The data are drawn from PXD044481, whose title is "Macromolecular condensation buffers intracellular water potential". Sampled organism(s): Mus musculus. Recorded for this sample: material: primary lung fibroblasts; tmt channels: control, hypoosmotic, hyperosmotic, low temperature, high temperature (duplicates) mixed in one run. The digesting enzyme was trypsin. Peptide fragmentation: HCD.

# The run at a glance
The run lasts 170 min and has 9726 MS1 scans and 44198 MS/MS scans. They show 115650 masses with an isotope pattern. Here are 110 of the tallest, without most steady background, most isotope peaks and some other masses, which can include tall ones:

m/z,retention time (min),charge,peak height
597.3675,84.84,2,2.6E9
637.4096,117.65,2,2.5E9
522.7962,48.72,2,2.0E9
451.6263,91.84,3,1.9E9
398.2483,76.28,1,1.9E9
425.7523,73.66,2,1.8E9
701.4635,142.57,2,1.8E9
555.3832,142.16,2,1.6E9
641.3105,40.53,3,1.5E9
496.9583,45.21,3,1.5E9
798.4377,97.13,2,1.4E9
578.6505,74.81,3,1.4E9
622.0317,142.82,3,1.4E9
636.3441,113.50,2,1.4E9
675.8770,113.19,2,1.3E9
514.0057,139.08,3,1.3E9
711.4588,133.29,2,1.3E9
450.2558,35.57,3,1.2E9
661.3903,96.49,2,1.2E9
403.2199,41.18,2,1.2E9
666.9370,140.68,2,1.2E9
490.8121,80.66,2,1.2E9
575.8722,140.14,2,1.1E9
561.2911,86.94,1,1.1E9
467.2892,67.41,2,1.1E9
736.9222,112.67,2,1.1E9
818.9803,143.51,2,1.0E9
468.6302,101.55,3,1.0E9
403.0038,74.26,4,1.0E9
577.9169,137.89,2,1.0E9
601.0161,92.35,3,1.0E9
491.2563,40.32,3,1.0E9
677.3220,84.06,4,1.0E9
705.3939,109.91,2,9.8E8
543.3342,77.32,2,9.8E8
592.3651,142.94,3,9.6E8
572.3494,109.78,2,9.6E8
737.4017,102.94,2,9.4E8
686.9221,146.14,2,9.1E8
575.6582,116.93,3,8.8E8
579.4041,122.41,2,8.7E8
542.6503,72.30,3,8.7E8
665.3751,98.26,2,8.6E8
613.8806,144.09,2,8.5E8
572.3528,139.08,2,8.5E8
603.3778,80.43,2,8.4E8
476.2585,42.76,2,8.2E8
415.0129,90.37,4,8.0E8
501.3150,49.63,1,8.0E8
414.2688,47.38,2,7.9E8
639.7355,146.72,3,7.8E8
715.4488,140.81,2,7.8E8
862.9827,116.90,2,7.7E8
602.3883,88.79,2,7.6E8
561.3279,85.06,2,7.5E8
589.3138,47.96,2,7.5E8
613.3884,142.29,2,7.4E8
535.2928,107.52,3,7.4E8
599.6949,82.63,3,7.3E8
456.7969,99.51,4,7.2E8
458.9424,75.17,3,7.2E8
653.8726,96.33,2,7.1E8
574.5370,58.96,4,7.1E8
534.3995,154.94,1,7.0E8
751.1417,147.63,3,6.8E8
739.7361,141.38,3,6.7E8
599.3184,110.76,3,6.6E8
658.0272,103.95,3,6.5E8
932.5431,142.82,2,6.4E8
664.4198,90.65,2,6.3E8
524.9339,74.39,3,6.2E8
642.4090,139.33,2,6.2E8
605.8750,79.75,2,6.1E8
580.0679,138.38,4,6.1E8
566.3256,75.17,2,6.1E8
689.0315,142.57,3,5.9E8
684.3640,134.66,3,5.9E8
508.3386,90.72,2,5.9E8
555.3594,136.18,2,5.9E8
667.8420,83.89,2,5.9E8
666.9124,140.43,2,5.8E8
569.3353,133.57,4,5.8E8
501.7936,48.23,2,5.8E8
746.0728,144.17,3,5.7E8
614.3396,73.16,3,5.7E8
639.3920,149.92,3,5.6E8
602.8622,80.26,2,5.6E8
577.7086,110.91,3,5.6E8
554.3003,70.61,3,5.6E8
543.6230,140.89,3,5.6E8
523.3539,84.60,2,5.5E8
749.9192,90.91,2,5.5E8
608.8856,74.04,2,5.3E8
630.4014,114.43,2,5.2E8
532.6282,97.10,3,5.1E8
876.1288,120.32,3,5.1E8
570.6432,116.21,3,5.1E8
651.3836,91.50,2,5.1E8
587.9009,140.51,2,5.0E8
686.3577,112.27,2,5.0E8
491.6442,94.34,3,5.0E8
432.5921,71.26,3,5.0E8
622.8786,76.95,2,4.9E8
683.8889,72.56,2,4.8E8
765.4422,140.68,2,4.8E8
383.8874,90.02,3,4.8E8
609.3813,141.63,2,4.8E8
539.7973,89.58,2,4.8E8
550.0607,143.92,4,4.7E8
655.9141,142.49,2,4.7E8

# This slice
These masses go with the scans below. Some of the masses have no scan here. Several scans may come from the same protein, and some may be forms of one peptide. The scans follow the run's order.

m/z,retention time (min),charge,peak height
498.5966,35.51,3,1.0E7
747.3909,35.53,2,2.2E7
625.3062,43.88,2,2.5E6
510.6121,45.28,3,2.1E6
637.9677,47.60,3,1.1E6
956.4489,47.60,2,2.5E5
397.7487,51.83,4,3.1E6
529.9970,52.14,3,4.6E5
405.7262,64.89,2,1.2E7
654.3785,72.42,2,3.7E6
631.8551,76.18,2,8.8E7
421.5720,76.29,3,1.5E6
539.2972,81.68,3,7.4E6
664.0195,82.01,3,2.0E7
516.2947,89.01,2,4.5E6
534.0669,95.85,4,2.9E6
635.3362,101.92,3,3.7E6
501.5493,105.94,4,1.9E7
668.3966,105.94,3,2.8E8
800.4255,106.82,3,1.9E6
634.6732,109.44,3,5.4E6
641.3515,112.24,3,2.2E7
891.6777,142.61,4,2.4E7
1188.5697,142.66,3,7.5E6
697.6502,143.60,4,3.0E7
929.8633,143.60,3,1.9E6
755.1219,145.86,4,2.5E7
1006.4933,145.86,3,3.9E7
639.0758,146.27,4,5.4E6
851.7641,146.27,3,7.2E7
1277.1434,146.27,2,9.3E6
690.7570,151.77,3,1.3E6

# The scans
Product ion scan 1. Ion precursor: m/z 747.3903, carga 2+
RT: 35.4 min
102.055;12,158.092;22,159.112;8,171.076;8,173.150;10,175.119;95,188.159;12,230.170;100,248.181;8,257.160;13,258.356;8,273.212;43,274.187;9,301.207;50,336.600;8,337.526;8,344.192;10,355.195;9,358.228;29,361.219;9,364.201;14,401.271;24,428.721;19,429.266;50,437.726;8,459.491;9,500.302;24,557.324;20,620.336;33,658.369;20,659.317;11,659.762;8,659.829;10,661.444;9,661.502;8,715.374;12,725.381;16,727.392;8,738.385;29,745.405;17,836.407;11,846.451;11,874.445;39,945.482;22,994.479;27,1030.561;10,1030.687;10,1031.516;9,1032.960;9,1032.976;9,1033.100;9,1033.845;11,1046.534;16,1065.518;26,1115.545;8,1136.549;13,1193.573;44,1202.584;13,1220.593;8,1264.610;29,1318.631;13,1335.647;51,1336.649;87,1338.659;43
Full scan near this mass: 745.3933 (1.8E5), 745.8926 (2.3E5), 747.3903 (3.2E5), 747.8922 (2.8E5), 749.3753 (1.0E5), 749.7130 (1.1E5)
Peptide call: (tmt)-AGAAGTSEATSSVR
Assignment confidence: high
Source protein: Basal cell adhesion molecule (Bcam, Q9R069)
Peak annotations:
| m/z | ion |
|---|---|
| 102.055 | imm(E) |
| 158.092 | y1-NH3 |
| 175.119 | y1 |
| 230.170 | tag ion |
| 257.160 | y2-NH3 |
| 273.212 | a1 |
| 274.187 | y2 |
| 301.207 | b1 |
| 344.192 | y3-NH3 |
| 358.228 | b2 |
| 361.219 | y3 |
| 401.271 | a3 |
| 429.266 | b3 |
| 500.302 | b4 |
| 557.324 | b5 |
| 620.336 | y6 |
| 658.369 | b6 |
| 727.392 | b7-H2O |
| 738.385 | parent-H2O^2+ |
| 745.405 | b7 |
| 836.407 | y8 |
| 846.451 | a8 |
| 874.445 | b8 |
| 945.482 | b9 |
| 994.479 | y10 |
| 1046.534 | b10 |
| 1065.518 | y11 |
| 1115.545 | b11-H2O |
| 1136.549 | y12 |
| 1193.573 | y13 |
| 1202.584 | b12-H2O |
| 1220.593 | b12 |

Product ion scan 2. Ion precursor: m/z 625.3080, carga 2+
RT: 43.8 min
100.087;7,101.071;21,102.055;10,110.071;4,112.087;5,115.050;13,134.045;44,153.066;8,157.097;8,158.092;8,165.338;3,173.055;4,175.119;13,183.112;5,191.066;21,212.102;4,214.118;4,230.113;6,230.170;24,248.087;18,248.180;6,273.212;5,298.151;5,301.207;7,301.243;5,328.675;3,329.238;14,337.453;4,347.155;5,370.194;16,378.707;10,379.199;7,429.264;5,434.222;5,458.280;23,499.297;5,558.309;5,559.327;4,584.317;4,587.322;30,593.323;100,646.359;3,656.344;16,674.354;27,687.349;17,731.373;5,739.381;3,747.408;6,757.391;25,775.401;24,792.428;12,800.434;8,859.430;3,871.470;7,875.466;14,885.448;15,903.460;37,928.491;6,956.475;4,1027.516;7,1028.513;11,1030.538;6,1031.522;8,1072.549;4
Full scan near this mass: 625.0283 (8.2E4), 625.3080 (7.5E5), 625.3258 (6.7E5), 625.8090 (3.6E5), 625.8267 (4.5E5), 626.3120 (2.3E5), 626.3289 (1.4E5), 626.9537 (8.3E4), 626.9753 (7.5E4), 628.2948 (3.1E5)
Peptide call: (tmt)-VEESTQVGGD
Assignment confidence: high
Source protein: Filamin-C (Flnc, Q8VHX6)
Peak annotations:
| m/z | ion |
|---|---|
| 101.071 | imm(Q) |
| 102.055 | imm(E) |
| 115.050 | internal-GG |
| 134.045 | y1 |
| 157.097 | internal-VG |
| 173.055 | y2-H2O |
| 191.066 | y2 |
| 212.102 | internal-TQ-H2O |
| 214.118 | internal-VGG |
| 230.113 | internal-TQ |
| 230.170 | tag ion |
| 248.087 | y3 |
| 301.243 | a1 |
| 329.238 | b1 |
| 347.155 | y4 |
| 458.280 | b2 |
| 559.327 | a3 |
| 587.322 | b3 |
| 646.359 | a4 |
| 656.344 | b4-H2O |
| 674.354 | b4 |
| 747.408 | a5 |
| 757.391 | b5-H2O |
| 775.401 | b5 |
| 875.466 | a6 |
| 885.448 | b6-H2O |
| 903.460 | b6 |

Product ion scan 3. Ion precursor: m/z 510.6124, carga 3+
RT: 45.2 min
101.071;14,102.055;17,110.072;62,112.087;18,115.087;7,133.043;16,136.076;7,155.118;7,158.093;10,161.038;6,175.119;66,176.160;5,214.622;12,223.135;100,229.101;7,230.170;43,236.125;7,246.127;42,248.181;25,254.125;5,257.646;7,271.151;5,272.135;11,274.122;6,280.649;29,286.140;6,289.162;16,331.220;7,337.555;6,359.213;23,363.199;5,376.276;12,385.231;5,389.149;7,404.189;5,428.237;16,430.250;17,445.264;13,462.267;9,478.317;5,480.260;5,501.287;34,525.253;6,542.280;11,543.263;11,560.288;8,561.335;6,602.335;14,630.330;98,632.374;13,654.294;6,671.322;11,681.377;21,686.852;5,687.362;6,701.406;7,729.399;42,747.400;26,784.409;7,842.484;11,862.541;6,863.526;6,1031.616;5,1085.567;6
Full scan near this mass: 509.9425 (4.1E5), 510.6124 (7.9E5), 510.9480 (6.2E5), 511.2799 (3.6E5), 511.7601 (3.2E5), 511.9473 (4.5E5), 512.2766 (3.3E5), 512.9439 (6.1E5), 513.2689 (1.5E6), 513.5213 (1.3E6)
Peptide call: (tmt)-EAAEVLQN(deam)NRR
Assignment confidence: high
Source protein: NEDD8-conjugating enzyme Ubc12 (Ube2m, P61082)
Peak annotations:
| m/z | ion |
|---|---|
| 101.071 | imm(Q) |
| 102.055 | imm(E) |
| 112.087 | imm(R-NH3) |
| 158.093 | y1-NH3 |
| 175.119 | y1 |
| 214.622 | y3-NH3^2+ |
| 223.135 | y3^2+ |
| 230.170 | tag ion |
| 271.151 | internal-NR |
| 272.135 | y4-NH3^2+ |
| 280.649 | y4^2+ |
| 331.220 | y2 |
| 359.213 | b1 |
| 428.237 | y3-NH3 |
| 430.250 | b2 |
| 445.264 | y3 |
| 501.287 | b3 |
| 542.280 | y9-NH3^2+ |
| 543.263 | y4-NH3 |
| 560.288 | y4 |
| 602.335 | a4 |
| 630.330 | b4 |
| 671.322 | y5-NH3 |
| 701.406 | a5 |
| 729.399 | b5 |
| 784.409 | y6-NH3 |
| 842.484 | b6 |
| 1085.567 | b8 |

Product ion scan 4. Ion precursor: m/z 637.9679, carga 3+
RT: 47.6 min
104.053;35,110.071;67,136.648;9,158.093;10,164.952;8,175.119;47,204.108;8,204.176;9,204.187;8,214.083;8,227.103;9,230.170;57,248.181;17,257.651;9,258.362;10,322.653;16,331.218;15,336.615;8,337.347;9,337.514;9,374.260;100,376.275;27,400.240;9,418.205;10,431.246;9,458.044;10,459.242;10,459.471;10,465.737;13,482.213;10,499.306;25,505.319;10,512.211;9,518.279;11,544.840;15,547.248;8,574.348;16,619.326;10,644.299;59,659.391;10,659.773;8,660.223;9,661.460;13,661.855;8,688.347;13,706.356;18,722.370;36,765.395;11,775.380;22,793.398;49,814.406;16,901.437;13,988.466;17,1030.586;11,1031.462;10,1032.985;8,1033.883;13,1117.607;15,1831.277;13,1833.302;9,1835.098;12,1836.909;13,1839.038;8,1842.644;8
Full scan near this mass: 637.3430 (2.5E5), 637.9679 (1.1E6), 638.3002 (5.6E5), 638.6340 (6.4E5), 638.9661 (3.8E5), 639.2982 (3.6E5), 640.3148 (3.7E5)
Peptide call: (tmt)-SNSTSSMSSGLPEQDR
Assignment confidence: high
Source protein: Tyrosine-protein kinase ABL2 (Abl2, Q4JIM5)
Peak annotations:
| m/z | ion |
|---|---|
| 104.053 | imm(M) |
| 158.093 | y1-NH3 |
| 175.119 | y1 |
| 230.170 | tag ion |
| 322.653 | y5^2+ |
| 418.205 | y3 |
| 431.246 | b2 |
| 518.279 | b3 |
| 547.248 | y4 |
| 619.326 | b4 |
| 644.299 | y5 |
| 688.347 | b5-H2O |
| 706.356 | b5 |
| 765.395 | a6 |
| 775.380 | b6-H2O |
| 793.398 | b6 |
| 814.406 | y7 |
| 901.437 | y8 |
| 988.466 | y9 |

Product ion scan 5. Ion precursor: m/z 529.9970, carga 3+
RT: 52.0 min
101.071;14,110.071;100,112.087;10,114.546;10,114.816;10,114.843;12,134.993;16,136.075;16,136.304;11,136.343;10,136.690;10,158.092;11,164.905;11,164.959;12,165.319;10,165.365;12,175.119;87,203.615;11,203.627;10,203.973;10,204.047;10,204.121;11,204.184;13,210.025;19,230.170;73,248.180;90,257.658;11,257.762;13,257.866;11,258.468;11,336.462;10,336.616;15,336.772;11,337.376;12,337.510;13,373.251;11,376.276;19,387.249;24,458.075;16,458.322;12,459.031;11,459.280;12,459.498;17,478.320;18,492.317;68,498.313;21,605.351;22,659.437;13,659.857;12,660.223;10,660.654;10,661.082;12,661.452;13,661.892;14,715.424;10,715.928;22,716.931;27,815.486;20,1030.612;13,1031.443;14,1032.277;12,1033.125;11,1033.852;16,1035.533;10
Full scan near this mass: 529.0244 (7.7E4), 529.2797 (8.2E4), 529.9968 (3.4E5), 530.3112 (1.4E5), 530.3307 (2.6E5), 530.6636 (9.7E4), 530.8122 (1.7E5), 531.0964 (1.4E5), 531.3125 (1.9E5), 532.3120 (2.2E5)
Peptide call: (tmt)-EGK(tmt)PLPPHVR
Assignment confidence: medium
Source protein: Echinoderm microtubule-associated protein-like 2 (Eml2, Q7TNG5), if the peptide is right
Peak annotations:
| m/z | ion |
|---|---|
| 110.071 | imm(H) |
| 112.087 | imm(R-NH3) |
| 158.092 | y1-NH3 |
| 175.119 | y1 |
| 230.170 | tag ion |
| 387.249 | b3^2+ |
| 492.317 | b5^2+ |
| 605.351 | y5 |
| 815.486 | y7 |

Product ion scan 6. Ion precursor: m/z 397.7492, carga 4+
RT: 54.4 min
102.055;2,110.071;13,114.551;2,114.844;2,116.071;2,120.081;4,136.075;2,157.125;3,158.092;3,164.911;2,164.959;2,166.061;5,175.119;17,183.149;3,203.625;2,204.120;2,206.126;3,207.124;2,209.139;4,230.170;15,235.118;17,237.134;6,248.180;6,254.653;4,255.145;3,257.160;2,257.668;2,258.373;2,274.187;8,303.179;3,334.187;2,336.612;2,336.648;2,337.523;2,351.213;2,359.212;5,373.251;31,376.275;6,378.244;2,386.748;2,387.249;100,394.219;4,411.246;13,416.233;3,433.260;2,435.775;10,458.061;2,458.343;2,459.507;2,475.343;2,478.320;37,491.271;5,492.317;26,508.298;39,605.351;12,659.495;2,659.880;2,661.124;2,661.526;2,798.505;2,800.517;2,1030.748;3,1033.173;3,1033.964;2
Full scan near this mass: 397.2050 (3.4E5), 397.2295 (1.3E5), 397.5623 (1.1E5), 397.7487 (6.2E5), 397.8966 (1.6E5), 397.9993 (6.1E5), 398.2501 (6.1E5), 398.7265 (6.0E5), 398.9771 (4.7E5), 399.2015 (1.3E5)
Peptide call: (tmt)-EGK(tmt)PLPPHVR
Assignment confidence: high
Source protein: Echinoderm microtubule-associated protein-like 2 (Eml2, Q7TNG5)
Peak annotations:
| m/z | ion |
|---|---|
| 102.055 | imm(E) |
| 110.071 | imm(H) |
| 158.092 | y1-NH3 |
| 175.119 | y1 |
| 206.126 | y3^2+ |
| 207.124 | internal-PH-CO |
| 209.139 | internal-HV-CO |
| 230.170 | tag ion |
| 235.118 | internal-PH |
| 237.134 | internal-HV |
| 254.653 | y4^2+ |
| 257.160 | y2-NH3 |
| 274.187 | y2 |
| 303.179 | y5^2+ |
| 334.187 | internal-PHV |
| 359.212 | b1 |
| 378.244 | b3-H2O^2+ |
| 387.249 | b3^2+ |
| 394.219 | y3-NH3 |
| 411.246 | y3 |
| 416.233 | b2 |
| 435.775 | b4^2+ |
| 491.271 | y4-NH3 |
| 492.317 | b5^2+ |
| 508.298 | y4 |
| 605.351 | y5 |

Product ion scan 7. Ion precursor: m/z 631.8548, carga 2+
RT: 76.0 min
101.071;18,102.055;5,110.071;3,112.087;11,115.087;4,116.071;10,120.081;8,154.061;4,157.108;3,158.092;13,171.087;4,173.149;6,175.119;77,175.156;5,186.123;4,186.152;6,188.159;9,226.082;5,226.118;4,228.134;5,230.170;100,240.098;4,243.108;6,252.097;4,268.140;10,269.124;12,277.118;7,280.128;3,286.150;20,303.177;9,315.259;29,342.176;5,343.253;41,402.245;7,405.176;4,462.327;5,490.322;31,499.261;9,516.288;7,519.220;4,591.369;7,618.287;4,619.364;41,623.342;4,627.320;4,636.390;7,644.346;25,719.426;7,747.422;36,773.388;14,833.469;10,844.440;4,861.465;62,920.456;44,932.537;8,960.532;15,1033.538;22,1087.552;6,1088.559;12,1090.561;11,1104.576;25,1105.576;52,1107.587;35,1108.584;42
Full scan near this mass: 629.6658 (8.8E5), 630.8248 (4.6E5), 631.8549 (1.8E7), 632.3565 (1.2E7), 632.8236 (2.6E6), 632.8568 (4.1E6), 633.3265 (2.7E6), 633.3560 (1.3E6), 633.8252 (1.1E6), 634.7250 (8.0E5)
Peptide call: (tmt)-LFEQNVQR
Assignment confidence: high
Source protein: NEDD8-conjugating enzyme Ubc12 (Ube2m, P61082)
Peak annotations:
| m/z | ion |
|---|---|
| 101.071 | imm(Q) |
| 102.055 | imm(E) |
| 112.087 | imm(R-NH3) |
| 120.081 | imm(F) |
| 157.108 | y1-H2O |
| 158.092 | y1-NH3 |
| 175.119 | y1 |
| 228.134 | internal-VQ |
| 230.170 | tag ion |
| 243.108 | internal-QN |
| 277.118 | internal-FE |
| 286.150 | y2-NH3 |
| 303.177 | y2 |
| 315.259 | a1 |
| 342.176 | internal-QNV |
| 343.253 | b1 |
| 402.245 | y3 |
| 405.176 | internal-FEQ |
| 462.327 | a2 |
| 490.322 | b2 |
| 499.261 | y4-NH3 |
| 516.288 | y4 |
| 519.220 | internal-FEQN |
| 591.369 | a3 |
| 619.364 | b3 |
| 623.342 | parent-NH3^2+ |
| 627.320 | y5-NH3 |
| 644.346 | y5 |
| 719.426 | a4 |
| 747.422 | b4 |
| 773.388 | y6 |
| 833.469 | a5 |
| 844.440 | b5-NH3 |
| 861.465 | b5 |
| 920.456 | y7 |
| 932.537 | a6 |
| 960.532 | b6 |

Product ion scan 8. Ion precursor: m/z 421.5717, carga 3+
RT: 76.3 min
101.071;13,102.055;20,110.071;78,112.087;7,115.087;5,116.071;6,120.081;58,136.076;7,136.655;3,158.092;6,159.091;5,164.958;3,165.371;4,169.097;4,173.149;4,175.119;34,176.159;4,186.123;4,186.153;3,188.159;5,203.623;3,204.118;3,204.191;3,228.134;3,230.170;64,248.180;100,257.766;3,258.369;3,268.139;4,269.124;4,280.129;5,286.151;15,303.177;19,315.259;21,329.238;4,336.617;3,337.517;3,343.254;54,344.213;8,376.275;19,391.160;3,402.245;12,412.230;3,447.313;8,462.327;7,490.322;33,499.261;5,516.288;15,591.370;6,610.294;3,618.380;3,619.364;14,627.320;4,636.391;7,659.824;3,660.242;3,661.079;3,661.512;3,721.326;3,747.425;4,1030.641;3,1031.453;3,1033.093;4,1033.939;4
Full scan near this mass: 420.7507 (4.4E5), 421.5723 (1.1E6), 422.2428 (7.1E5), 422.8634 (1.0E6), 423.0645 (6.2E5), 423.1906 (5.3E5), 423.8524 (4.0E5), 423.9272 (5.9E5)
The same neutral mass as scan 7, in a different charge state and at about the same time. Shared peaks include scan 7's b1, b2, b3, b4, y1, y2, y3 and y4.
Peptide call: (tmt)-LFEQNVQR
Assignment confidence: high
Source protein: NEDD8-conjugating enzyme Ubc12 (Ube2m, P61082)
Peak annotations:
| m/z | ion |
|---|---|
| 101.071 | imm(Q) |
| 102.055 | imm(E) |
| 112.087 | imm(R-NH3) |
| 120.081 | imm(F) |
| 158.092 | y1-NH3 |
| 175.119 | y1 |
| 230.170 | tag ion |
| 286.151 | y2-NH3 |
| 303.177 | y2 |
| 315.259 | a1 |
| 343.254 | b1 |
| 402.245 | y3 |
| 462.327 | a2 |
| 490.322 | b2 |
| 499.261 | y4-NH3 |
| 516.288 | y4 |
| 591.370 | a3 |
| 619.364 | b3 |
| 627.320 | y5-NH3 |
| 747.425 | b4 |

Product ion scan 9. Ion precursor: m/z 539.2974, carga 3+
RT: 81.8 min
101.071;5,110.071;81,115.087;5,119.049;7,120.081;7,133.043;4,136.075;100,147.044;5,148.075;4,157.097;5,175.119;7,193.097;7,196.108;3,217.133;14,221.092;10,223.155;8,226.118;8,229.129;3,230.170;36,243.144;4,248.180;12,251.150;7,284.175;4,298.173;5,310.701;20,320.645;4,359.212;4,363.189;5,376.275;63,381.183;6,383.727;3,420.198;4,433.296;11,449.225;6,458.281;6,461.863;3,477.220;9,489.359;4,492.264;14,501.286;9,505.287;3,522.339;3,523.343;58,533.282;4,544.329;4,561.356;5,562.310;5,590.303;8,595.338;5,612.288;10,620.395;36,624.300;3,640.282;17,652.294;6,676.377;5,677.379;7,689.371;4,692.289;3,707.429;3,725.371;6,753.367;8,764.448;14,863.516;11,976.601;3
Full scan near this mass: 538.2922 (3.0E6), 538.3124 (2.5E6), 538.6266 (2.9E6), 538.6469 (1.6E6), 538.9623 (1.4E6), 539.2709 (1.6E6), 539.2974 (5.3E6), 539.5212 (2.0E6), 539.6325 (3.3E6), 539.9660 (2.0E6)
Peptide call: YGGPQHIVGSPFK(tmt)
Assignment confidence: high
Source protein: Filamin-C (Flnc, Q8VHX6)
Peak annotations:
| m/z | ion |
|---|---|
| 101.071 | imm(Q) |
| 110.071 | imm(H) |
| 120.081 | imm(F) |
| 136.075 | imm(Y) |
| 157.097 | internal-VG |
| 193.097 | a2 |
| 221.092 | b2 |
| 223.155 | internal-HI-CO |
| 226.118 | internal-PQ |
| 230.170 | tag ion |
| 251.150 | internal-HI |
| 310.701 | y3^2+ |
| 320.645 | b6^2+ |
| 376.275 | y1 |
| 420.198 | internal-GPQH |
| 523.343 | y2 |
| 612.288 | a6 |
| 620.395 | y3 |
| 640.282 | b6 |
| 707.429 | y4 |
| 725.371 | a7 |
| 753.367 | b7 |
| 764.448 | y5 |
| 863.516 | y6 |
| 976.601 | y7 |

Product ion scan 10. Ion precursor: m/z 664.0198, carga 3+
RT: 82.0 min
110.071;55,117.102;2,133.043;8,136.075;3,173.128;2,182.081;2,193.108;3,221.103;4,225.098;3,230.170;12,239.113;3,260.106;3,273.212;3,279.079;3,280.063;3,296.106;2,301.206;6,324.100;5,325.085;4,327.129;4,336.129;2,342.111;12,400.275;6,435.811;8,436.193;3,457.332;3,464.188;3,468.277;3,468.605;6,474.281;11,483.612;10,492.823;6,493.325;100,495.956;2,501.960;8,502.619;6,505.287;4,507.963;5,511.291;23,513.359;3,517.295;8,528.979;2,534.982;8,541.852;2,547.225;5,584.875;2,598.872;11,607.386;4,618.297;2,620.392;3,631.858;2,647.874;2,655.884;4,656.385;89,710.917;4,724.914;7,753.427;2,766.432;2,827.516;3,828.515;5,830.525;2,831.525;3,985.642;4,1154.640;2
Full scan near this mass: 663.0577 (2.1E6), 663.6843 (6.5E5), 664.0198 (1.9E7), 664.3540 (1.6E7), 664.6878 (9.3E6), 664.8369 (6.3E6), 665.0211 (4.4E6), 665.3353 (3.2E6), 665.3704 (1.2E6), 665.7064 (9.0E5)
Peptide call: (tmt)-AVLK(tmt)DPNDHTVC(cam)Y
Assignment confidence: high
Source protein: NADH-cytochrome b5 reductase 3 (Cyb5r3, Q9DCN2)
Peak annotations:
| m/z | ion |
|---|---|
| 110.071 | imm(H) |
| 133.043 | imm(C(cam)) |
| 136.075 | imm(Y) |
| 182.081 | y1 |
| 221.103 | internal-HT-H2O |
| 230.170 | tag ion |
| 239.113 | internal-HT |
| 260.106 | internal-VC(cam) |
| 273.212 | a1 |
| 301.206 | b1 |
| 324.100 | y2-H2O |
| 327.129 | internal-DPN |
| 342.111 | y2 |
| 400.275 | b2 |
| 435.811 | b4^2+ |
| 464.188 | internal-PNDH |
| 493.325 | b5^2+ |
| 513.359 | b3 |
| 541.852 | b6^2+ |
| 598.872 | b7^2+ |
| 647.874 | b8-NH3^2+ |
| 656.385 | b8^2+ |
| 724.914 | b9^2+ |
| 766.432 | b10-H2O^2+ |
| 985.642 | b5 |

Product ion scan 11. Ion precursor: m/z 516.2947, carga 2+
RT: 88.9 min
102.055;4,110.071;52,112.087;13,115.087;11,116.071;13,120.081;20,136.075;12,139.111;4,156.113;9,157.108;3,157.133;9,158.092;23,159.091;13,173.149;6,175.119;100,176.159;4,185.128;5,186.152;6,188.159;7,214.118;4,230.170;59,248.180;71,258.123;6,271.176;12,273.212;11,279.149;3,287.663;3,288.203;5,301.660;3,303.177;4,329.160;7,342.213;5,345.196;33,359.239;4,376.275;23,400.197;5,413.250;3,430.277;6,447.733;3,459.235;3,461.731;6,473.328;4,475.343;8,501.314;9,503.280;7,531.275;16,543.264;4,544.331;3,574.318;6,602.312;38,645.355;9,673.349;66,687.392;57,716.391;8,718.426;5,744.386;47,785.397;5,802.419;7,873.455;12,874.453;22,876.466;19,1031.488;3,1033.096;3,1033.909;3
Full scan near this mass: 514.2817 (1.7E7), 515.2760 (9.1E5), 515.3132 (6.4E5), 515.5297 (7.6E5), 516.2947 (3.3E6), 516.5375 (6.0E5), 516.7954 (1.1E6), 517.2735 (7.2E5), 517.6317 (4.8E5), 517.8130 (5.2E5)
Peptide call: (tmt)-DWAAAIR
Assignment confidence: high
Source protein: Sulfhydryl oxidase 2 (Qsox2, Q3TMX7)
Peak annotations:
| m/z | ion |
|---|---|
| 112.087 | imm(R-NH3) |
| 157.108 | y1-H2O |
| 157.133 | internal-AI-CO |
| 158.092 | y1-NH3 |
| 159.091 | imm(W) |
| 175.119 | y1 |
| 185.128 | internal-AI |
| 214.118 | internal-AAA |
| 230.170 | tag ion |
| 258.123 | internal-WA |
| 271.176 | y2-NH3 |
| 288.203 | y2 |
| 329.160 | internal-WAA |
| 342.213 | y3-NH3 |
| 345.196 | b1 |
| 359.239 | y3 |
| 400.197 | internal-WAAA |
| 413.250 | y4-NH3 |
| 430.277 | y4 |
| 501.314 | y5 |
| 503.280 | a2 |
| 531.275 | b2 |
| 574.318 | a3 |
| 602.312 | b3 |
| 645.355 | a4 |
| 673.349 | b4 |
| 687.392 | y6 |
| 716.391 | a5 |
| 744.386 | b5 |

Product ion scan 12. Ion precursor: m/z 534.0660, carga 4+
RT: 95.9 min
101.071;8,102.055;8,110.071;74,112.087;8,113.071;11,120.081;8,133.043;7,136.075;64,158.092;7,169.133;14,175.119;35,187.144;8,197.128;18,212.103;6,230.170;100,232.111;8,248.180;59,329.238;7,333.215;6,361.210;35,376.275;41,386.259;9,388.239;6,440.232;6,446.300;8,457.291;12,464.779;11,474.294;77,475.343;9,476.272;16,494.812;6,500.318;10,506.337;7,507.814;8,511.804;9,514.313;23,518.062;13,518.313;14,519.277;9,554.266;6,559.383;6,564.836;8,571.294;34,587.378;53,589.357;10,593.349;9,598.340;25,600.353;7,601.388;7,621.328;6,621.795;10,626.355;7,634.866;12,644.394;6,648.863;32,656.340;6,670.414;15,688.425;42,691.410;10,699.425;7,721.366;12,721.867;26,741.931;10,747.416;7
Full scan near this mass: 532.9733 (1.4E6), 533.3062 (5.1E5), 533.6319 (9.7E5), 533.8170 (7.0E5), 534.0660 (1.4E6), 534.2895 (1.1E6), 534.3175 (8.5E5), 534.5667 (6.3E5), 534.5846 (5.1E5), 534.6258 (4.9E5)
Peptide call: (tmt)-MLITIM(ox)GTVK(tmt)PNANR
Assignment confidence: fairly high
Source protein: Galectin-3 (Lgals3, P16110)
Peak annotations:
| m/z | ion |
|---|---|
| 112.087 | imm(R-NH3) |
| 158.092 | y1-NH3 |
| 175.119 | y1 |
| 230.170 | tag ion |
| 333.215 | a1 |
| 361.210 | b1 |
| 446.300 | a2 |
| 464.779 | y6^2+ |
| 474.294 | b2 |
| 514.313 | y7^2+ |
| 518.062 | parent-CH4SO^4+ |
| 518.313 | parent-CH4SO^4+ isotope |
| 554.266 | y5-NH3 |
| 559.383 | a3 |
| 564.836 | y8^2+ |
| 571.294 | y5 |
| 587.378 | b3 |
| 593.349 | y9^2+ |
| 670.414 | b4-H2O |
| 688.425 | b4 |

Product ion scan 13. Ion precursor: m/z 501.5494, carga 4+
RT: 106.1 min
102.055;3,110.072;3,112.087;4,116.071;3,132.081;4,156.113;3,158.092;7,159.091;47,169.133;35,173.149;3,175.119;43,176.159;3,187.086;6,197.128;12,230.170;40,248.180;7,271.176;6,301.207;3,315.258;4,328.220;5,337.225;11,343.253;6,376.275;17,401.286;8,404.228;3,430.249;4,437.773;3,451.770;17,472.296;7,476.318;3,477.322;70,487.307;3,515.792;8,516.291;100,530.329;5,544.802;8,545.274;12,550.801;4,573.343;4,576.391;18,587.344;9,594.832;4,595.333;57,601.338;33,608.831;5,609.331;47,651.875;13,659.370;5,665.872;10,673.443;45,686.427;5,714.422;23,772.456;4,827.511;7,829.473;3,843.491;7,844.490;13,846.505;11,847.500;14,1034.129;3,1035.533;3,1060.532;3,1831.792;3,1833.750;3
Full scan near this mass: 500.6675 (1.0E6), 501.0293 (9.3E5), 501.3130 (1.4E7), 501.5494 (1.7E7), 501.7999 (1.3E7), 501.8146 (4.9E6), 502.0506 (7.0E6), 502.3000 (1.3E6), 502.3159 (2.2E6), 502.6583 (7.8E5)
Peptide call: (tmt)-AEDK(tmt)EWIPVTK(tmt)
Assignment confidence: high
Source protein: Small ribosomal subunit protein uS5 (Rps2, P25444)
Peak annotations:
| m/z | ion |
|---|---|
| 102.055 | imm(E) |
| 159.091 | imm(W) |
| 169.133 | internal-PV-CO |
| 197.128 | internal-PV |
| 230.170 | tag ion |
| 301.207 | b1 |
| 328.220 | y4-H2O^2+ |
| 337.225 | y4^2+ |
| 376.275 | y1 |
| 430.249 | b2 |
| 451.770 | b4^2+ |
| 477.322 | y2 |
| 487.307 | internal-K(tmt)E |
| 516.291 | b5^2+ |
| 545.274 | b3 |
| 576.391 | y3 |
| 609.331 | b6^2+ |
| 665.872 | b7^2+ |
| 673.443 | y4 |

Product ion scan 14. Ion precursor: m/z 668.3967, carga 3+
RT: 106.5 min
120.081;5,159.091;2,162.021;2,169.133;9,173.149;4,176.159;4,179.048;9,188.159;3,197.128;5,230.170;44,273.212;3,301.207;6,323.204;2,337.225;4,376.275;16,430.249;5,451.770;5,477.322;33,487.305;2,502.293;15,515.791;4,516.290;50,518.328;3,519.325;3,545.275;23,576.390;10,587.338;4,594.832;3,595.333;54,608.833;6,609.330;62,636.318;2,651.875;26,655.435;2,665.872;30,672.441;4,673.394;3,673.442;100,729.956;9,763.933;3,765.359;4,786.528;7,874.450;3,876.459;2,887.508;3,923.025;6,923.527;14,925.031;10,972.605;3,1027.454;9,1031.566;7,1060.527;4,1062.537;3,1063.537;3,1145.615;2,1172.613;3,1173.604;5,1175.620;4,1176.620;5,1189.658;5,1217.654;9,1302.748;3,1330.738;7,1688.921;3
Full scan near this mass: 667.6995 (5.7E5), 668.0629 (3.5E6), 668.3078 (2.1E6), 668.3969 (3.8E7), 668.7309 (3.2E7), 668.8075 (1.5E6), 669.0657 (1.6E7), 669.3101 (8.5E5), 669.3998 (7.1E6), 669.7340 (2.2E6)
Same neutral mass as scan 13, in a different charge state and at about the same time. Shared peaks include that scan's b5^2+, b6^2+, b7^2+, y1, y2, y3, y4 and y4^2+.
Peptide call: (tmt)-AEDK(tmt)EWIPVTK(tmt)
Assignment confidence: high
Source protein: Small ribosomal subunit protein uS5 (Rps2, P25444)
Peak annotations:
| m/z | ion |
|---|---|
| 159.091 | imm(W) |
| 169.133 | internal-PV-CO |
| 197.128 | internal-PV |
| 230.170 | tag ion |
| 273.212 | a1 |
| 301.207 | b1 |
| 337.225 | y4^2+ |
| 376.275 | y1 |
| 430.249 | b2 |
| 451.770 | b4^2+ |
| 477.322 | y2 |
| 487.305 | internal-K(tmt)E |
| 516.290 | b5^2+ |
| 545.275 | b3 |
| 576.390 | y3 |
| 609.330 | b6^2+ |
| 655.435 | y4-H2O |
| 665.872 | b7^2+ |
| 673.442 | y4 |
| 729.956 | y8^2+ |
| 763.933 | b9^2+ |
| 786.528 | y5 |
| 972.605 | y6 |
| 1031.566 | b5 |
| 1189.658 | a6 |
| 1217.654 | b6 |
| 1302.748 | a7 |
| 1330.738 | b7 |

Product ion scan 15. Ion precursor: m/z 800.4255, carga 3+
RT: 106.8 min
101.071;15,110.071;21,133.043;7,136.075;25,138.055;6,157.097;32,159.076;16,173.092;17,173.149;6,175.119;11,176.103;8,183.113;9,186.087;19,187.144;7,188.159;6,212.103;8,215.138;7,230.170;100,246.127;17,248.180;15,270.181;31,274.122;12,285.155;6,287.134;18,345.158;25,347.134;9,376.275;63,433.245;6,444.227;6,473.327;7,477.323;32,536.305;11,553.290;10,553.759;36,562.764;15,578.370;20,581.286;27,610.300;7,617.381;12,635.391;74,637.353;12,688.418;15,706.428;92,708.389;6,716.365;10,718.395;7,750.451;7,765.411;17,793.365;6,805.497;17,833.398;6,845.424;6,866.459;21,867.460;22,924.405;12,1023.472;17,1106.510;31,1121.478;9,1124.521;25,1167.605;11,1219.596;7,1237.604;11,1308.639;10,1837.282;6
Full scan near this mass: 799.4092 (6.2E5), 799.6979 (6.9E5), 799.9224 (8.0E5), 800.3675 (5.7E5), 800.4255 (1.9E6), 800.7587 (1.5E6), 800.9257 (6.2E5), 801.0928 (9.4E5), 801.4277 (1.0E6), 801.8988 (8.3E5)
Peptide call: C(cam)LAVHPDMVTIATGQVAGTTK(tmt)
Assignment confidence: high
Source protein: Echinoderm microtubule-associated protein-like 2 (Eml2, Q7TNG5)
Peak annotations:
| m/z | ion |
|---|---|
| 101.071 | imm(Q) |
| 110.071 | imm(H) |
| 133.043 | a1 |
| 159.076 | internal-TG |
| 173.092 | internal-AT |
| 186.087 | internal-GQ |
| 187.144 | internal-TI-CO |
| 215.138 | internal-TI |
| 230.170 | tag ion |
| 246.127 | a2 |
| 274.122 | b2 |
| 285.155 | internal-GQV |
| 287.134 | internal-TGQ |
| 345.158 | b3 |
| 376.275 | y1 |
| 444.227 | b4 |
| 477.323 | y2 |
| 553.290 | a5 |
| 553.759 | b10-H2O^2+ |
| 562.764 | b10^2+ |
| 578.370 | y3 |
| 581.286 | b5 |
| 610.300 | b11-H2O^2+ |
| 617.381 | y4-H2O |
| 635.391 | y4 |
| 688.418 | y5-H2O |
| 706.428 | y5 |
| 793.365 | b7 |
| 805.497 | y6 |
| 924.405 | b8 |
| 1023.472 | b9 |
| 1106.510 | b10-H2O |
| 1124.521 | b10 |
| 1219.596 | b11-H2O |
| 1237.604 | b11 |
| 1308.639 | b12 |

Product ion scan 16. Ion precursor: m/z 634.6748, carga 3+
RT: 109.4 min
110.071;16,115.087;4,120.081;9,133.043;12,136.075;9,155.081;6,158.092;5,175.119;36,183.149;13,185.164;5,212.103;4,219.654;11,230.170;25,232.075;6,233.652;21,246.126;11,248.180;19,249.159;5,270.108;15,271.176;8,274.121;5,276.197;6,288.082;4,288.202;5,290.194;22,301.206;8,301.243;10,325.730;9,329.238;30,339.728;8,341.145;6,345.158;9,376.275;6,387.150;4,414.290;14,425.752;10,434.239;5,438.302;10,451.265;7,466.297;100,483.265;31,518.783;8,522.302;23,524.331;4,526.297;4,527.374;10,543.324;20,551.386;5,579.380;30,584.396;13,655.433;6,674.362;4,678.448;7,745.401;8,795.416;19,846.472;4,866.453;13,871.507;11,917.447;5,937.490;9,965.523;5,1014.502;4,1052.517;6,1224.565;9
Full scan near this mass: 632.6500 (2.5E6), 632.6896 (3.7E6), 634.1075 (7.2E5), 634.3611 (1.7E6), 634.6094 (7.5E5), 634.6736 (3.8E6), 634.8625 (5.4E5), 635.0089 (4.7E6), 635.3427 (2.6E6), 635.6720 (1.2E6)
Peptide call: (tmt)-VHLVGDDAAC(cam)IAYIR
Assignment confidence: high
Source protein: Calcium/calmodulin-dependent protein kinase type II subunit delta (Camk2d, Q6PHZ2)
Peak annotations:
| m/z | ion |
|---|---|
| 110.071 | imm(H) |
| 133.043 | imm(C(cam)) |
| 136.075 | imm(Y) |
| 158.092 | y1-NH3 |
| 175.119 | y1 |
| 230.170 | tag ion |
| 232.075 | internal-AC(cam) |
| 233.652 | b2^2+ |
| 246.126 | internal-C(cam)I-CO |
| 271.176 | y2-NH3 |
| 274.121 | internal-C(cam)I |
| 288.082 | internal-GDD |
| 288.202 | y2 |
| 290.194 | b3^2+ |
| 301.243 | a1 |
| 329.238 | b1 |
| 339.728 | b4^2+ |
| 345.158 | internal-AC(cam)I |
| 387.150 | internal-VGDD |
| 425.752 | b6^2+ |
| 434.239 | y3-NH3 |
| 438.302 | a2 |
| 451.265 | y3 |
| 466.297 | b2 |
| 483.265 | b7^2+ |
| 518.783 | b8^2+ |
| 522.302 | y4 |
| 551.386 | a3 |
| 579.380 | b3 |
| 678.448 | b4 |
| 795.416 | y6 |
| 866.453 | y7 |
| 937.490 | y8 |
| 965.523 | b7 |
| 1052.517 | y9 |
| 1224.565 | y11 |

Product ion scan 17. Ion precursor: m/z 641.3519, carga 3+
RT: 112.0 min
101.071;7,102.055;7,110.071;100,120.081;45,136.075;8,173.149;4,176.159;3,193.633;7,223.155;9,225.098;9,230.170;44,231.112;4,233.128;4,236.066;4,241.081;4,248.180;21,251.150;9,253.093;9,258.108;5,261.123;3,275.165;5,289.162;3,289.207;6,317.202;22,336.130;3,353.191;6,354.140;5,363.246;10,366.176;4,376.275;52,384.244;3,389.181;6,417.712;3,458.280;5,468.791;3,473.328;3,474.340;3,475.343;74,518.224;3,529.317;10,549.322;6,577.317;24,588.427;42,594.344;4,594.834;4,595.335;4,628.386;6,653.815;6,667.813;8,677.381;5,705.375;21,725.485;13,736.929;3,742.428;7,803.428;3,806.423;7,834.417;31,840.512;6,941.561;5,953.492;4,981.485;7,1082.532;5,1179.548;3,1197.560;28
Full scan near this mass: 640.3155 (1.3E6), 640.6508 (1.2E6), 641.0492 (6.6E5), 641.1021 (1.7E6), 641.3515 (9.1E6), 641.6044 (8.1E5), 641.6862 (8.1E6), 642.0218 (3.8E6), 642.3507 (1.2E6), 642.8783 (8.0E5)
Peptide call: (tmt)-SPYQEFTDHLVK(tmt)
Assignment confidence: high
Source protein: Small ribosomal subunit protein uS5 (Rps2, P25444)
Peak annotations:
| m/z | ion |
|---|---|
| 101.071 | imm(Q) |
| 102.055 | imm(E) |
| 110.071 | imm(H) |
| 120.081 | imm(F) |
| 136.075 | imm(Y) |
| 223.155 | internal-HL-CO |
| 225.098 | internal-DH-CO |
| 230.170 | tag ion |
| 233.128 | internal-PY-CO |
| 251.150 | internal-HL |
| 253.093 | internal-DH |
| 258.108 | internal-QE |
| 261.123 | internal-PY |
| 289.207 | a1 |
| 317.202 | b1 |
| 336.130 | internal-TDH-H2O |
| 354.140 | internal-TDH |
| 363.246 | y4^2+ |
| 366.176 | internal-DHL |
| 376.275 | y1 |
| 389.181 | internal-PYQ |
| 475.343 | y2 |
| 518.224 | internal-PYQE |
| 549.322 | a3 |
| 577.317 | b3 |
| 588.427 | y3 |
| 667.813 | b9^2+ |
| 677.381 | a4 |
| 705.375 | b4 |
| 725.485 | y4 |
| 803.428 | y11^2+ |
| 806.423 | a5 |
| 834.417 | b5 |
| 840.512 | y5 |
| 941.561 | y6 |
| 953.492 | a6 |
| 981.485 | b6 |
| 1082.532 | b7 |
| 1179.548 | b8-H2O |
| 1197.560 | b8 |

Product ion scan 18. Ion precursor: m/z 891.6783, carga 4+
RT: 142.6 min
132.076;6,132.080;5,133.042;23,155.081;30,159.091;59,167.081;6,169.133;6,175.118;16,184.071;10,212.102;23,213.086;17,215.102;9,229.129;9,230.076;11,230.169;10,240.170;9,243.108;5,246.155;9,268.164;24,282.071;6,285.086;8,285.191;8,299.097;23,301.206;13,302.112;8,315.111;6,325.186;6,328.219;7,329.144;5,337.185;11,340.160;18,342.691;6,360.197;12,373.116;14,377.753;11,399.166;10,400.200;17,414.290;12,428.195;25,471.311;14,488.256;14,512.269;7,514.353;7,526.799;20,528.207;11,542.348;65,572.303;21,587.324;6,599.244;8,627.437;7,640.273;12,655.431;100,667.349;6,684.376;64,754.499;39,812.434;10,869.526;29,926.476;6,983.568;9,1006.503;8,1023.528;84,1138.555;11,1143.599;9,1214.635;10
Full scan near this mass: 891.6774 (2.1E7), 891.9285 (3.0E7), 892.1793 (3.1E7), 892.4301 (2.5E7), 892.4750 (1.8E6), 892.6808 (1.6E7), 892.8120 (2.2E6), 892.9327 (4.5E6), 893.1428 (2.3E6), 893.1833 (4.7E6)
Peptide call: (tmt)-ALGALVDNC(cam)APGLC(cam)PDWEAWDPNQPVQNAR
Assignment confidence: high
Source protein: Filamin-C (Flnc, Q8VHX6)
Peak annotations:
| m/z | ion |
|---|---|
| 133.042 | imm(C(cam)) |
| 155.081 | internal-PG |
| 159.091 | imm(W) |
| 175.118 | y1 |
| 212.102 | internal-PN |
| 213.086 | internal-PD |
| 215.102 | internal-VD |
| 229.129 | y2-NH3 |
| 230.076 | internal-DN |
| 230.169 | tag ion |
| 243.108 | internal-NQ |
| 246.155 | y2 |
| 268.164 | internal-PGL |
| 301.206 | b1 |
| 302.112 | internal-DW |
| 325.186 | internal-QPV |
| 329.144 | internal-VDN |
| 340.160 | internal-PNQ |
| 342.691 | y6^2+ |
| 360.197 | y3 |
| 373.116 | internal-C(cam)PD |
| 399.166 | internal-PDW |
| 414.290 | b2 |
| 428.195 | internal-PGLC(cam) |
| 471.311 | b3 |
| 488.256 | y4 |
| 512.269 | y9^2+ |
| 514.353 | a4 |
| 528.207 | internal-PDWE |
| 542.348 | b4 |
| 587.324 | y5 |
| 599.244 | internal-PDWEA |
| 627.437 | a5 |
| 640.273 | internal-PGLC(cam)PD |
| 655.431 | b5 |
| 667.349 | y6-NH3 |
| 684.376 | y6 |
| 754.499 | b6 |
| 812.434 | y7 |
| 869.526 | b7 |
| 926.476 | y8 |
| 983.568 | b8 |
| 1006.503 | y9-NH3 |
| 1023.528 | y9 |
| 1138.555 | y10 |
| 1143.599 | b9 |
| 1214.635 | b10 |

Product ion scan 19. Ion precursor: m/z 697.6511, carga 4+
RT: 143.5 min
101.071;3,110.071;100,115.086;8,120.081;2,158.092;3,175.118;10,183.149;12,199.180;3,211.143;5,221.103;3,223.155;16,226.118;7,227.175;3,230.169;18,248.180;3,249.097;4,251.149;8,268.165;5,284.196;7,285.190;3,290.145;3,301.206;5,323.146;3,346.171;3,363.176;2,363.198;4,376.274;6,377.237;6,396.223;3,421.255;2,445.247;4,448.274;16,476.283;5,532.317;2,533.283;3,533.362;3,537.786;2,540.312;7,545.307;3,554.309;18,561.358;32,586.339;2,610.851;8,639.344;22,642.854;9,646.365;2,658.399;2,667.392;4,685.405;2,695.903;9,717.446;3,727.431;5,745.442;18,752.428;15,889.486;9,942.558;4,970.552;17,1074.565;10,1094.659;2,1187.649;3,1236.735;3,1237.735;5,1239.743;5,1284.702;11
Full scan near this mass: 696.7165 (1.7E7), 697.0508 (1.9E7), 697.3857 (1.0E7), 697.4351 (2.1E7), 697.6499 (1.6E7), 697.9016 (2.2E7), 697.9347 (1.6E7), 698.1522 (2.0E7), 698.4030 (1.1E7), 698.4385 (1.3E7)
Peptide call: (tmt)-FALPSPQHILGLPIGQHIYLSTR
Assignment confidence: high
Source protein: NADH-cytochrome b5 reductase 3 (Cyb5r3, Q9DCN2)
Peak annotations:
| m/z | ion |
|---|---|
| 101.071 | imm(Q) |
| 110.071 | imm(H) |
| 120.081 | imm(F) |
| 158.092 | y1-NH3 |
| 175.118 | y1 |
| 183.149 | internal-LP-CO |
| 199.180 | internal-IL-CO |
| 211.143 | internal-LP |
| 223.155 | internal-HI-CO |
| 226.118 | internal-PQ |
| 227.175 | internal-IL |
| 230.169 | tag ion |
| 251.149 | internal-HI |
| 268.165 | internal-GLP |
| 284.196 | internal-ILG |
| 323.146 | internal-GQH |
| 346.171 | y3-NH3 |
| 363.176 | internal-PQH |
| 363.198 | y3 |
| 377.237 | b1 |
| 396.223 | internal-PIGQ |
| 421.255 | internal-HILG |
| 445.247 | y7^2+ |
| 448.274 | b2 |
| 476.283 | y4 |
| 533.283 | internal-PIGQH |
| 533.362 | a3 |
| 537.786 | y9^2+ |
| 545.307 | b8-H2O^2+ |
| 554.309 | b8^2+ |
| 561.358 | b3 |
| 610.851 | b9^2+ |
| 639.344 | y5 |
| 642.854 | y11^2+ |
| 646.365 | internal-PQHILG |
| 667.392 | b10^2+ |
| 695.903 | b11^2+ |
| 717.446 | a5 |
| 727.431 | b5-H2O |
| 745.442 | b5 |
| 752.428 | y6 |
| 889.486 | y7 |
| 942.558 | a7 |
| 970.552 | b7 |
| 1074.565 | y9 |
| 1187.649 | y10 |
| 1284.702 | y11 |

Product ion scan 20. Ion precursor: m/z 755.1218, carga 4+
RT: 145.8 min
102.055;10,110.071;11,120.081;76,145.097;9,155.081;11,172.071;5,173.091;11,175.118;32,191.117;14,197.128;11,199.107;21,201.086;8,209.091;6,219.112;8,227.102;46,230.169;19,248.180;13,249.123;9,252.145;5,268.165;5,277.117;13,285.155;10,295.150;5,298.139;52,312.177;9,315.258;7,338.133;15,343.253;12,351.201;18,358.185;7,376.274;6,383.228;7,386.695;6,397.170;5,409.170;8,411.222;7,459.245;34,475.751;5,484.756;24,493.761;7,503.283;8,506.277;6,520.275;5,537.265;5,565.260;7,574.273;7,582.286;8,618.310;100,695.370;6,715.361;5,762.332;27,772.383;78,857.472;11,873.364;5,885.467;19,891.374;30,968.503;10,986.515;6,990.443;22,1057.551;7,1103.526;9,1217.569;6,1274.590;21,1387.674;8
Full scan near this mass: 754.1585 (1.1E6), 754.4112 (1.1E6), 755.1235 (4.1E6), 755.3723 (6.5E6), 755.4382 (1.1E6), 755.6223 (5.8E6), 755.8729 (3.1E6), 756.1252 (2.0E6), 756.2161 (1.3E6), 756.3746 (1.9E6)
Peptide call: (tmt)-IC(cam)DPGLTAFEPEALGNLVEGMDFHR
Assignment confidence: high
Source protein: Calcium/calmodulin-dependent protein kinase type II subunit delta (Camk2d, Q6PHZ2)
Peak annotations:
| m/z | ion |
|---|---|
| 102.055 | imm(E) |
| 110.071 | imm(H) |
| 120.081 | imm(F) |
| 145.097 | internal-TA-CO |
| 155.081 | internal-PG |
| 172.071 | internal-GN |
| 173.091 | internal-TA |
| 175.118 | y1 |
| 191.117 | internal-AF-CO |
| 199.107 | internal-EP-CO |
| 201.086 | internal-EA |
| 209.091 | internal-EP-H2O |
| 219.112 | internal-AF |
| 227.102 | internal-EP |
| 230.169 | tag ion |
| 249.123 | internal-FE-CO |
| 268.165 | internal-PGL |
| 277.117 | internal-FE |
| 285.155 | internal-LGN |
| 295.150 | y2-NH3 |
| 298.139 | internal-PEA |
| 312.177 | y2 |
| 315.258 | a1 |
| 343.253 | b1 |
| 411.222 | internal-PEAL |
| 459.245 | y3 |
| 503.283 | b2 |
| 574.273 | y4 |
| 582.286 | internal-PEALGN |
| 618.310 | b3 |
| 715.361 | b4 |
| 762.332 | y6 |
| 772.383 | b5 |
| 857.472 | a6 |
| 873.364 | y7-H2O |
| 885.467 | b6 |
| 891.374 | y7 |
| 968.503 | b7-H2O |
| 986.515 | b7 |
| 990.443 | y8 |
| 1057.551 | b8 |
| 1103.526 | y9 |
| 1217.569 | y10 |
| 1274.590 | y11 |
| 1387.674 | y12 |

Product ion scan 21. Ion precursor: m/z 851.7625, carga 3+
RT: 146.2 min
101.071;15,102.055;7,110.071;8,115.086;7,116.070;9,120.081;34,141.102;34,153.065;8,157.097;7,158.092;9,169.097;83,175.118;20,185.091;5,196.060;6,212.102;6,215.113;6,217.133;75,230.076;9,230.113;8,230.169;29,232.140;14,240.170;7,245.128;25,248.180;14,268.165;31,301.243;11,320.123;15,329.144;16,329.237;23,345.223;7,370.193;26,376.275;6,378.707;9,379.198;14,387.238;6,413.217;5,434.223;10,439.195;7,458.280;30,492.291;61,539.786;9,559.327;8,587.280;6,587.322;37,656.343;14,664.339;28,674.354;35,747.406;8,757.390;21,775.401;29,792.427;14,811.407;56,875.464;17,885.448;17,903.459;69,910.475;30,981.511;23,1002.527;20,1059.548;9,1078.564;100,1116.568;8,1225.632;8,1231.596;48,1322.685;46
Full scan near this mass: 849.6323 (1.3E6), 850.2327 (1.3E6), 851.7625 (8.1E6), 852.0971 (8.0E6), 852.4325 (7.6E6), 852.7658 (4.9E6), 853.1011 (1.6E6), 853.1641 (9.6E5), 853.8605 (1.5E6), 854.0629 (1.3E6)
Compared with scan 2, this peptide measures about 1303.66 Da heavier. Recurring here: scan 2's b1, b2, b3, b4, b5 and b6.
Peptide call: (tmt)-VEESTQVGGDPFPAVFGDFLGR
Assignment confidence: high
Source protein: Filamin-C (Flnc, Q8VHX6)
Peak annotations:
| m/z | ion |
|---|---|
| 101.071 | imm(Q) |
| 102.055 | imm(E) |
| 120.081 | imm(F) |
| 141.102 | internal-PA-CO |
| 157.097 | internal-VG |
| 158.092 | y1-NH3 |
| 169.097 | internal-PA |
| 175.118 | y1 |
| 212.102 | internal-TQ-H2O |
| 215.113 | y2-NH3 |
| 217.133 | internal-PF-CO |
| 230.076 | internal-GGD |
| 230.113 | internal-TQ |
| 230.169 | tag ion |
| 232.140 | y2 |
| 245.128 | internal-PF |
| 268.165 | internal-PAV |
| 301.243 | a1 |
| 320.123 | internal-FGD |
| 329.144 | internal-VGGD |
| 329.237 | b1 |
| 345.223 | y3 |
| 413.217 | internal-PFPA |
| 458.280 | b2 |
| 492.291 | y4 |
| 539.786 | y10^2+ |
| 559.327 | a3 |
| 587.280 | internal-PAVFGD |
| 587.322 | b3 |
| 656.343 | b4-H2O |
| 664.339 | y6 |
| 674.354 | b4 |
| 747.406 | a5 |
| 757.390 | b5-H2O |
| 775.401 | b5 |
| 811.407 | y7 |
| 875.464 | a6 |
| 885.448 | b6-H2O |
| 903.459 | b6 |
| 910.475 | y8 |
| 981.511 | y9 |
| 1002.527 | b7 |
| 1059.548 | b8 |
| 1078.564 | y10 |
| 1116.568 | b9 |
| 1225.632 | y11 |
| 1231.596 | b10 |
| 1322.685 | y12 |

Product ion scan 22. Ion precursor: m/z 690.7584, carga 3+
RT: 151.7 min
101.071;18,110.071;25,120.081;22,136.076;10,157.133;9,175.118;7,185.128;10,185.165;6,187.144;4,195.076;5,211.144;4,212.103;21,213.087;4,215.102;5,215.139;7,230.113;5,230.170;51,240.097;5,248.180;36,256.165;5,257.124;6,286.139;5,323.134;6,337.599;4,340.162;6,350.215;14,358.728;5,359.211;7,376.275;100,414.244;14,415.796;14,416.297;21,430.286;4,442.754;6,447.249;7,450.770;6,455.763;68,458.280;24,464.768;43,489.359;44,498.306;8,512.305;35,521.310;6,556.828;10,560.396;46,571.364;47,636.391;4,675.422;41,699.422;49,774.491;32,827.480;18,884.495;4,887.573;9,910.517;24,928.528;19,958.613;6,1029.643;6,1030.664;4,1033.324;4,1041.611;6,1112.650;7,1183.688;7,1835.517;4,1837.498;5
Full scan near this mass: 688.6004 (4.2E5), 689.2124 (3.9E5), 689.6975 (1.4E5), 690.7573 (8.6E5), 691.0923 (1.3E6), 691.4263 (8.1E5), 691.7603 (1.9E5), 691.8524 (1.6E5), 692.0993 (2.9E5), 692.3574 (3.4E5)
Peptide call: (tmt)-EVIQQTLAAIVDAIK(tmt)
Assignment confidence: high
Source protein: Ankyrin repeat domain-containing protein 11 (Ankrd11, E9Q4F7)
Peak annotations:
| m/z | ion |
|---|---|
| 101.071 | imm(Q) |
| 157.133 | internal-LA-CO |
| 185.128 | internal-LA |
| 187.144 | internal-TL-CO |
| 212.103 | internal-QT-H2O |
| 215.102 | internal-VD |
| 215.139 | internal-TL |
| 230.113 | internal-QT |
| 230.170 | tag ion |
| 256.165 | internal-LAA |
| 257.124 | internal-QQ |
| 286.139 | internal-VDA |
| 359.211 | b1 |
| 376.275 | y1 |
| 430.286 | a2 |
| 458.280 | b2 |
| 489.359 | y2 |
| 560.396 | y3 |
| 571.364 | b3 |
| 675.422 | y4 |
| 699.422 | b4 |
| 774.491 | y5 |
| 827.480 | b5 |
| 887.573 | y6 |
| 910.517 | b6-H2O |
| 928.528 | b6 |
| 958.613 | y7 |
| 1029.643 | y8 |
| 1041.611 | b7 |
| 1112.650 | b8 |
| 1183.688 | b9 |

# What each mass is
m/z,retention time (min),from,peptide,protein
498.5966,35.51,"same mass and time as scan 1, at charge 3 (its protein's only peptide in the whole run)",(tmt)-AGAAGTSEATSSVR,Bcam (rests on one peptide)
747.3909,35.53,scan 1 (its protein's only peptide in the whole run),(tmt)-AGAAGTSEATSSVR,Bcam (rests on one peptide)
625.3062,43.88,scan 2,(tmt)-VEESTQVGGD,Flnc
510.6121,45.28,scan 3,(tmt)-EAAEVLQN(deam)NRR,Ube2m
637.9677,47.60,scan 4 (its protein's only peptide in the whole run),(tmt)-SNSTSSMSSGLPEQDR,Abl2 (rests on one peptide)
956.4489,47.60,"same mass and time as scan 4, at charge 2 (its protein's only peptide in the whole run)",(tmt)-SNSTSSMSSGLPEQDR,Abl2 (rests on one peptide)
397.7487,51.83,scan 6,(tmt)-EGK(tmt)PLPPHVR,Eml2
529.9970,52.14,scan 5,(tmt)-EGK(tmt)PLPPHVR (uncertain),"Eml2, if the peptide is right"
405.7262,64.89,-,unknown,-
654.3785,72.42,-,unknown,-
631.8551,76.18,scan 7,(tmt)-LFEQNVQR,Ube2m
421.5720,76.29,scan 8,(tmt)-LFEQNVQR,Ube2m
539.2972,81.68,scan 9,YGGPQHIVGSPFK(tmt),Flnc
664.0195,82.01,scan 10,(tmt)-AVLK(tmt)DPNDHTVC(cam)Y,Cyb5r3
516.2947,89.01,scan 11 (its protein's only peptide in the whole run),(tmt)-DWAAAIR,Qsox2 (rests on one peptide)
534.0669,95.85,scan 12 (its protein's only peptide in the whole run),(tmt)-MLITIM(ox)GTVK(tmt)PNANR,Lgals3 (rests on one peptide)
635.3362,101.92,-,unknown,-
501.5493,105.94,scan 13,(tmt)-AEDK(tmt)EWIPVTK(tmt),Rps2
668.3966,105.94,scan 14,(tmt)-AEDK(tmt)EWIPVTK(tmt),Rps2
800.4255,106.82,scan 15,C(cam)LAVHPDMVTIATGQVAGTTK(tmt),Eml2
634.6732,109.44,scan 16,(tmt)-VHLVGDDAAC(cam)IAYIR,Camk2d
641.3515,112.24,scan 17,(tmt)-SPYQEFTDHLVK(tmt),Rps2
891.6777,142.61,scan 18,(tmt)-ALGALVDNC(cam)APGLC(cam)PDWEAWDPNQPVQNAR,Flnc
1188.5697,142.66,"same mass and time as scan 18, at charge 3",(tmt)-ALGALVDNC(cam)APGLC(cam)PDWEAWDPNQPVQNAR,Flnc
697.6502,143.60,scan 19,(tmt)-FALPSPQHILGLPIGQHIYLSTR,Cyb5r3
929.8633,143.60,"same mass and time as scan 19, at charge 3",(tmt)-FALPSPQHILGLPIGQHIYLSTR,Cyb5r3
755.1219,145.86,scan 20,(tmt)-IC(cam)DPGLTAFEPEALGNLVEGMDFHR,Camk2d
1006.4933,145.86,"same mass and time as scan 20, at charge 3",(tmt)-IC(cam)DPGLTAFEPEALGNLVEGMDFHR,Camk2d
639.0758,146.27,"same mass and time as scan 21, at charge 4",(tmt)-VEESTQVGGDPFPAVFGDFLGR,Flnc
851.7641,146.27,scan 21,(tmt)-VEESTQVGGDPFPAVFGDFLGR,Flnc
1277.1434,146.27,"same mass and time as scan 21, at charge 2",(tmt)-VEESTQVGGDPFPAVFGDFLGR,Flnc
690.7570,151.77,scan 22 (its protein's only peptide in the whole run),(tmt)-EVIQQTLAAIVDAIK(tmt),Ankrd11 (rests on one peptide)

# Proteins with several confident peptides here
- Scans 2, 9, 18 and 21: 4 peptides of Filamin-C (Flnc, Q8VHX6). These scans cover residues 191-220, 2208-2229 and 2578-2590 of its 2726 residues.
- Scans 3, 7 and 8: 2 peptides of NEDD8-conjugating enzyme Ubc12 (Ube2m, P61082). These scans cover residues 148-166 of its 183 residues.
- Scans 6 and 15: 2 peptides of Echinoderm microtubule-associated protein-like 2 (Eml2, Q7TNG5). These scans cover residues 110-140 of its 649 residues. Scan 5 may belong here too.
- Scans 10 and 19: 2 peptides of NADH-cytochrome b5 reductase 3 (Cyb5r3, Q9DCN2). These scans cover residues 62-84 and 193-205 of its 301 residues.
- Scans 13, 14 and 17: 2 peptides of Small ribosomal subunit protein uS5 (Rps2, P25444). These scans cover residues 55-65 and 264-275 of its 293 residues.
- Scans 16 and 20: 2 peptides of Calcium/calmodulin-dependent protein kinase type II subunit delta (Camk2d, Q6PHZ2). These scans cover residues 372-396 and 419-433 of its 499 residues.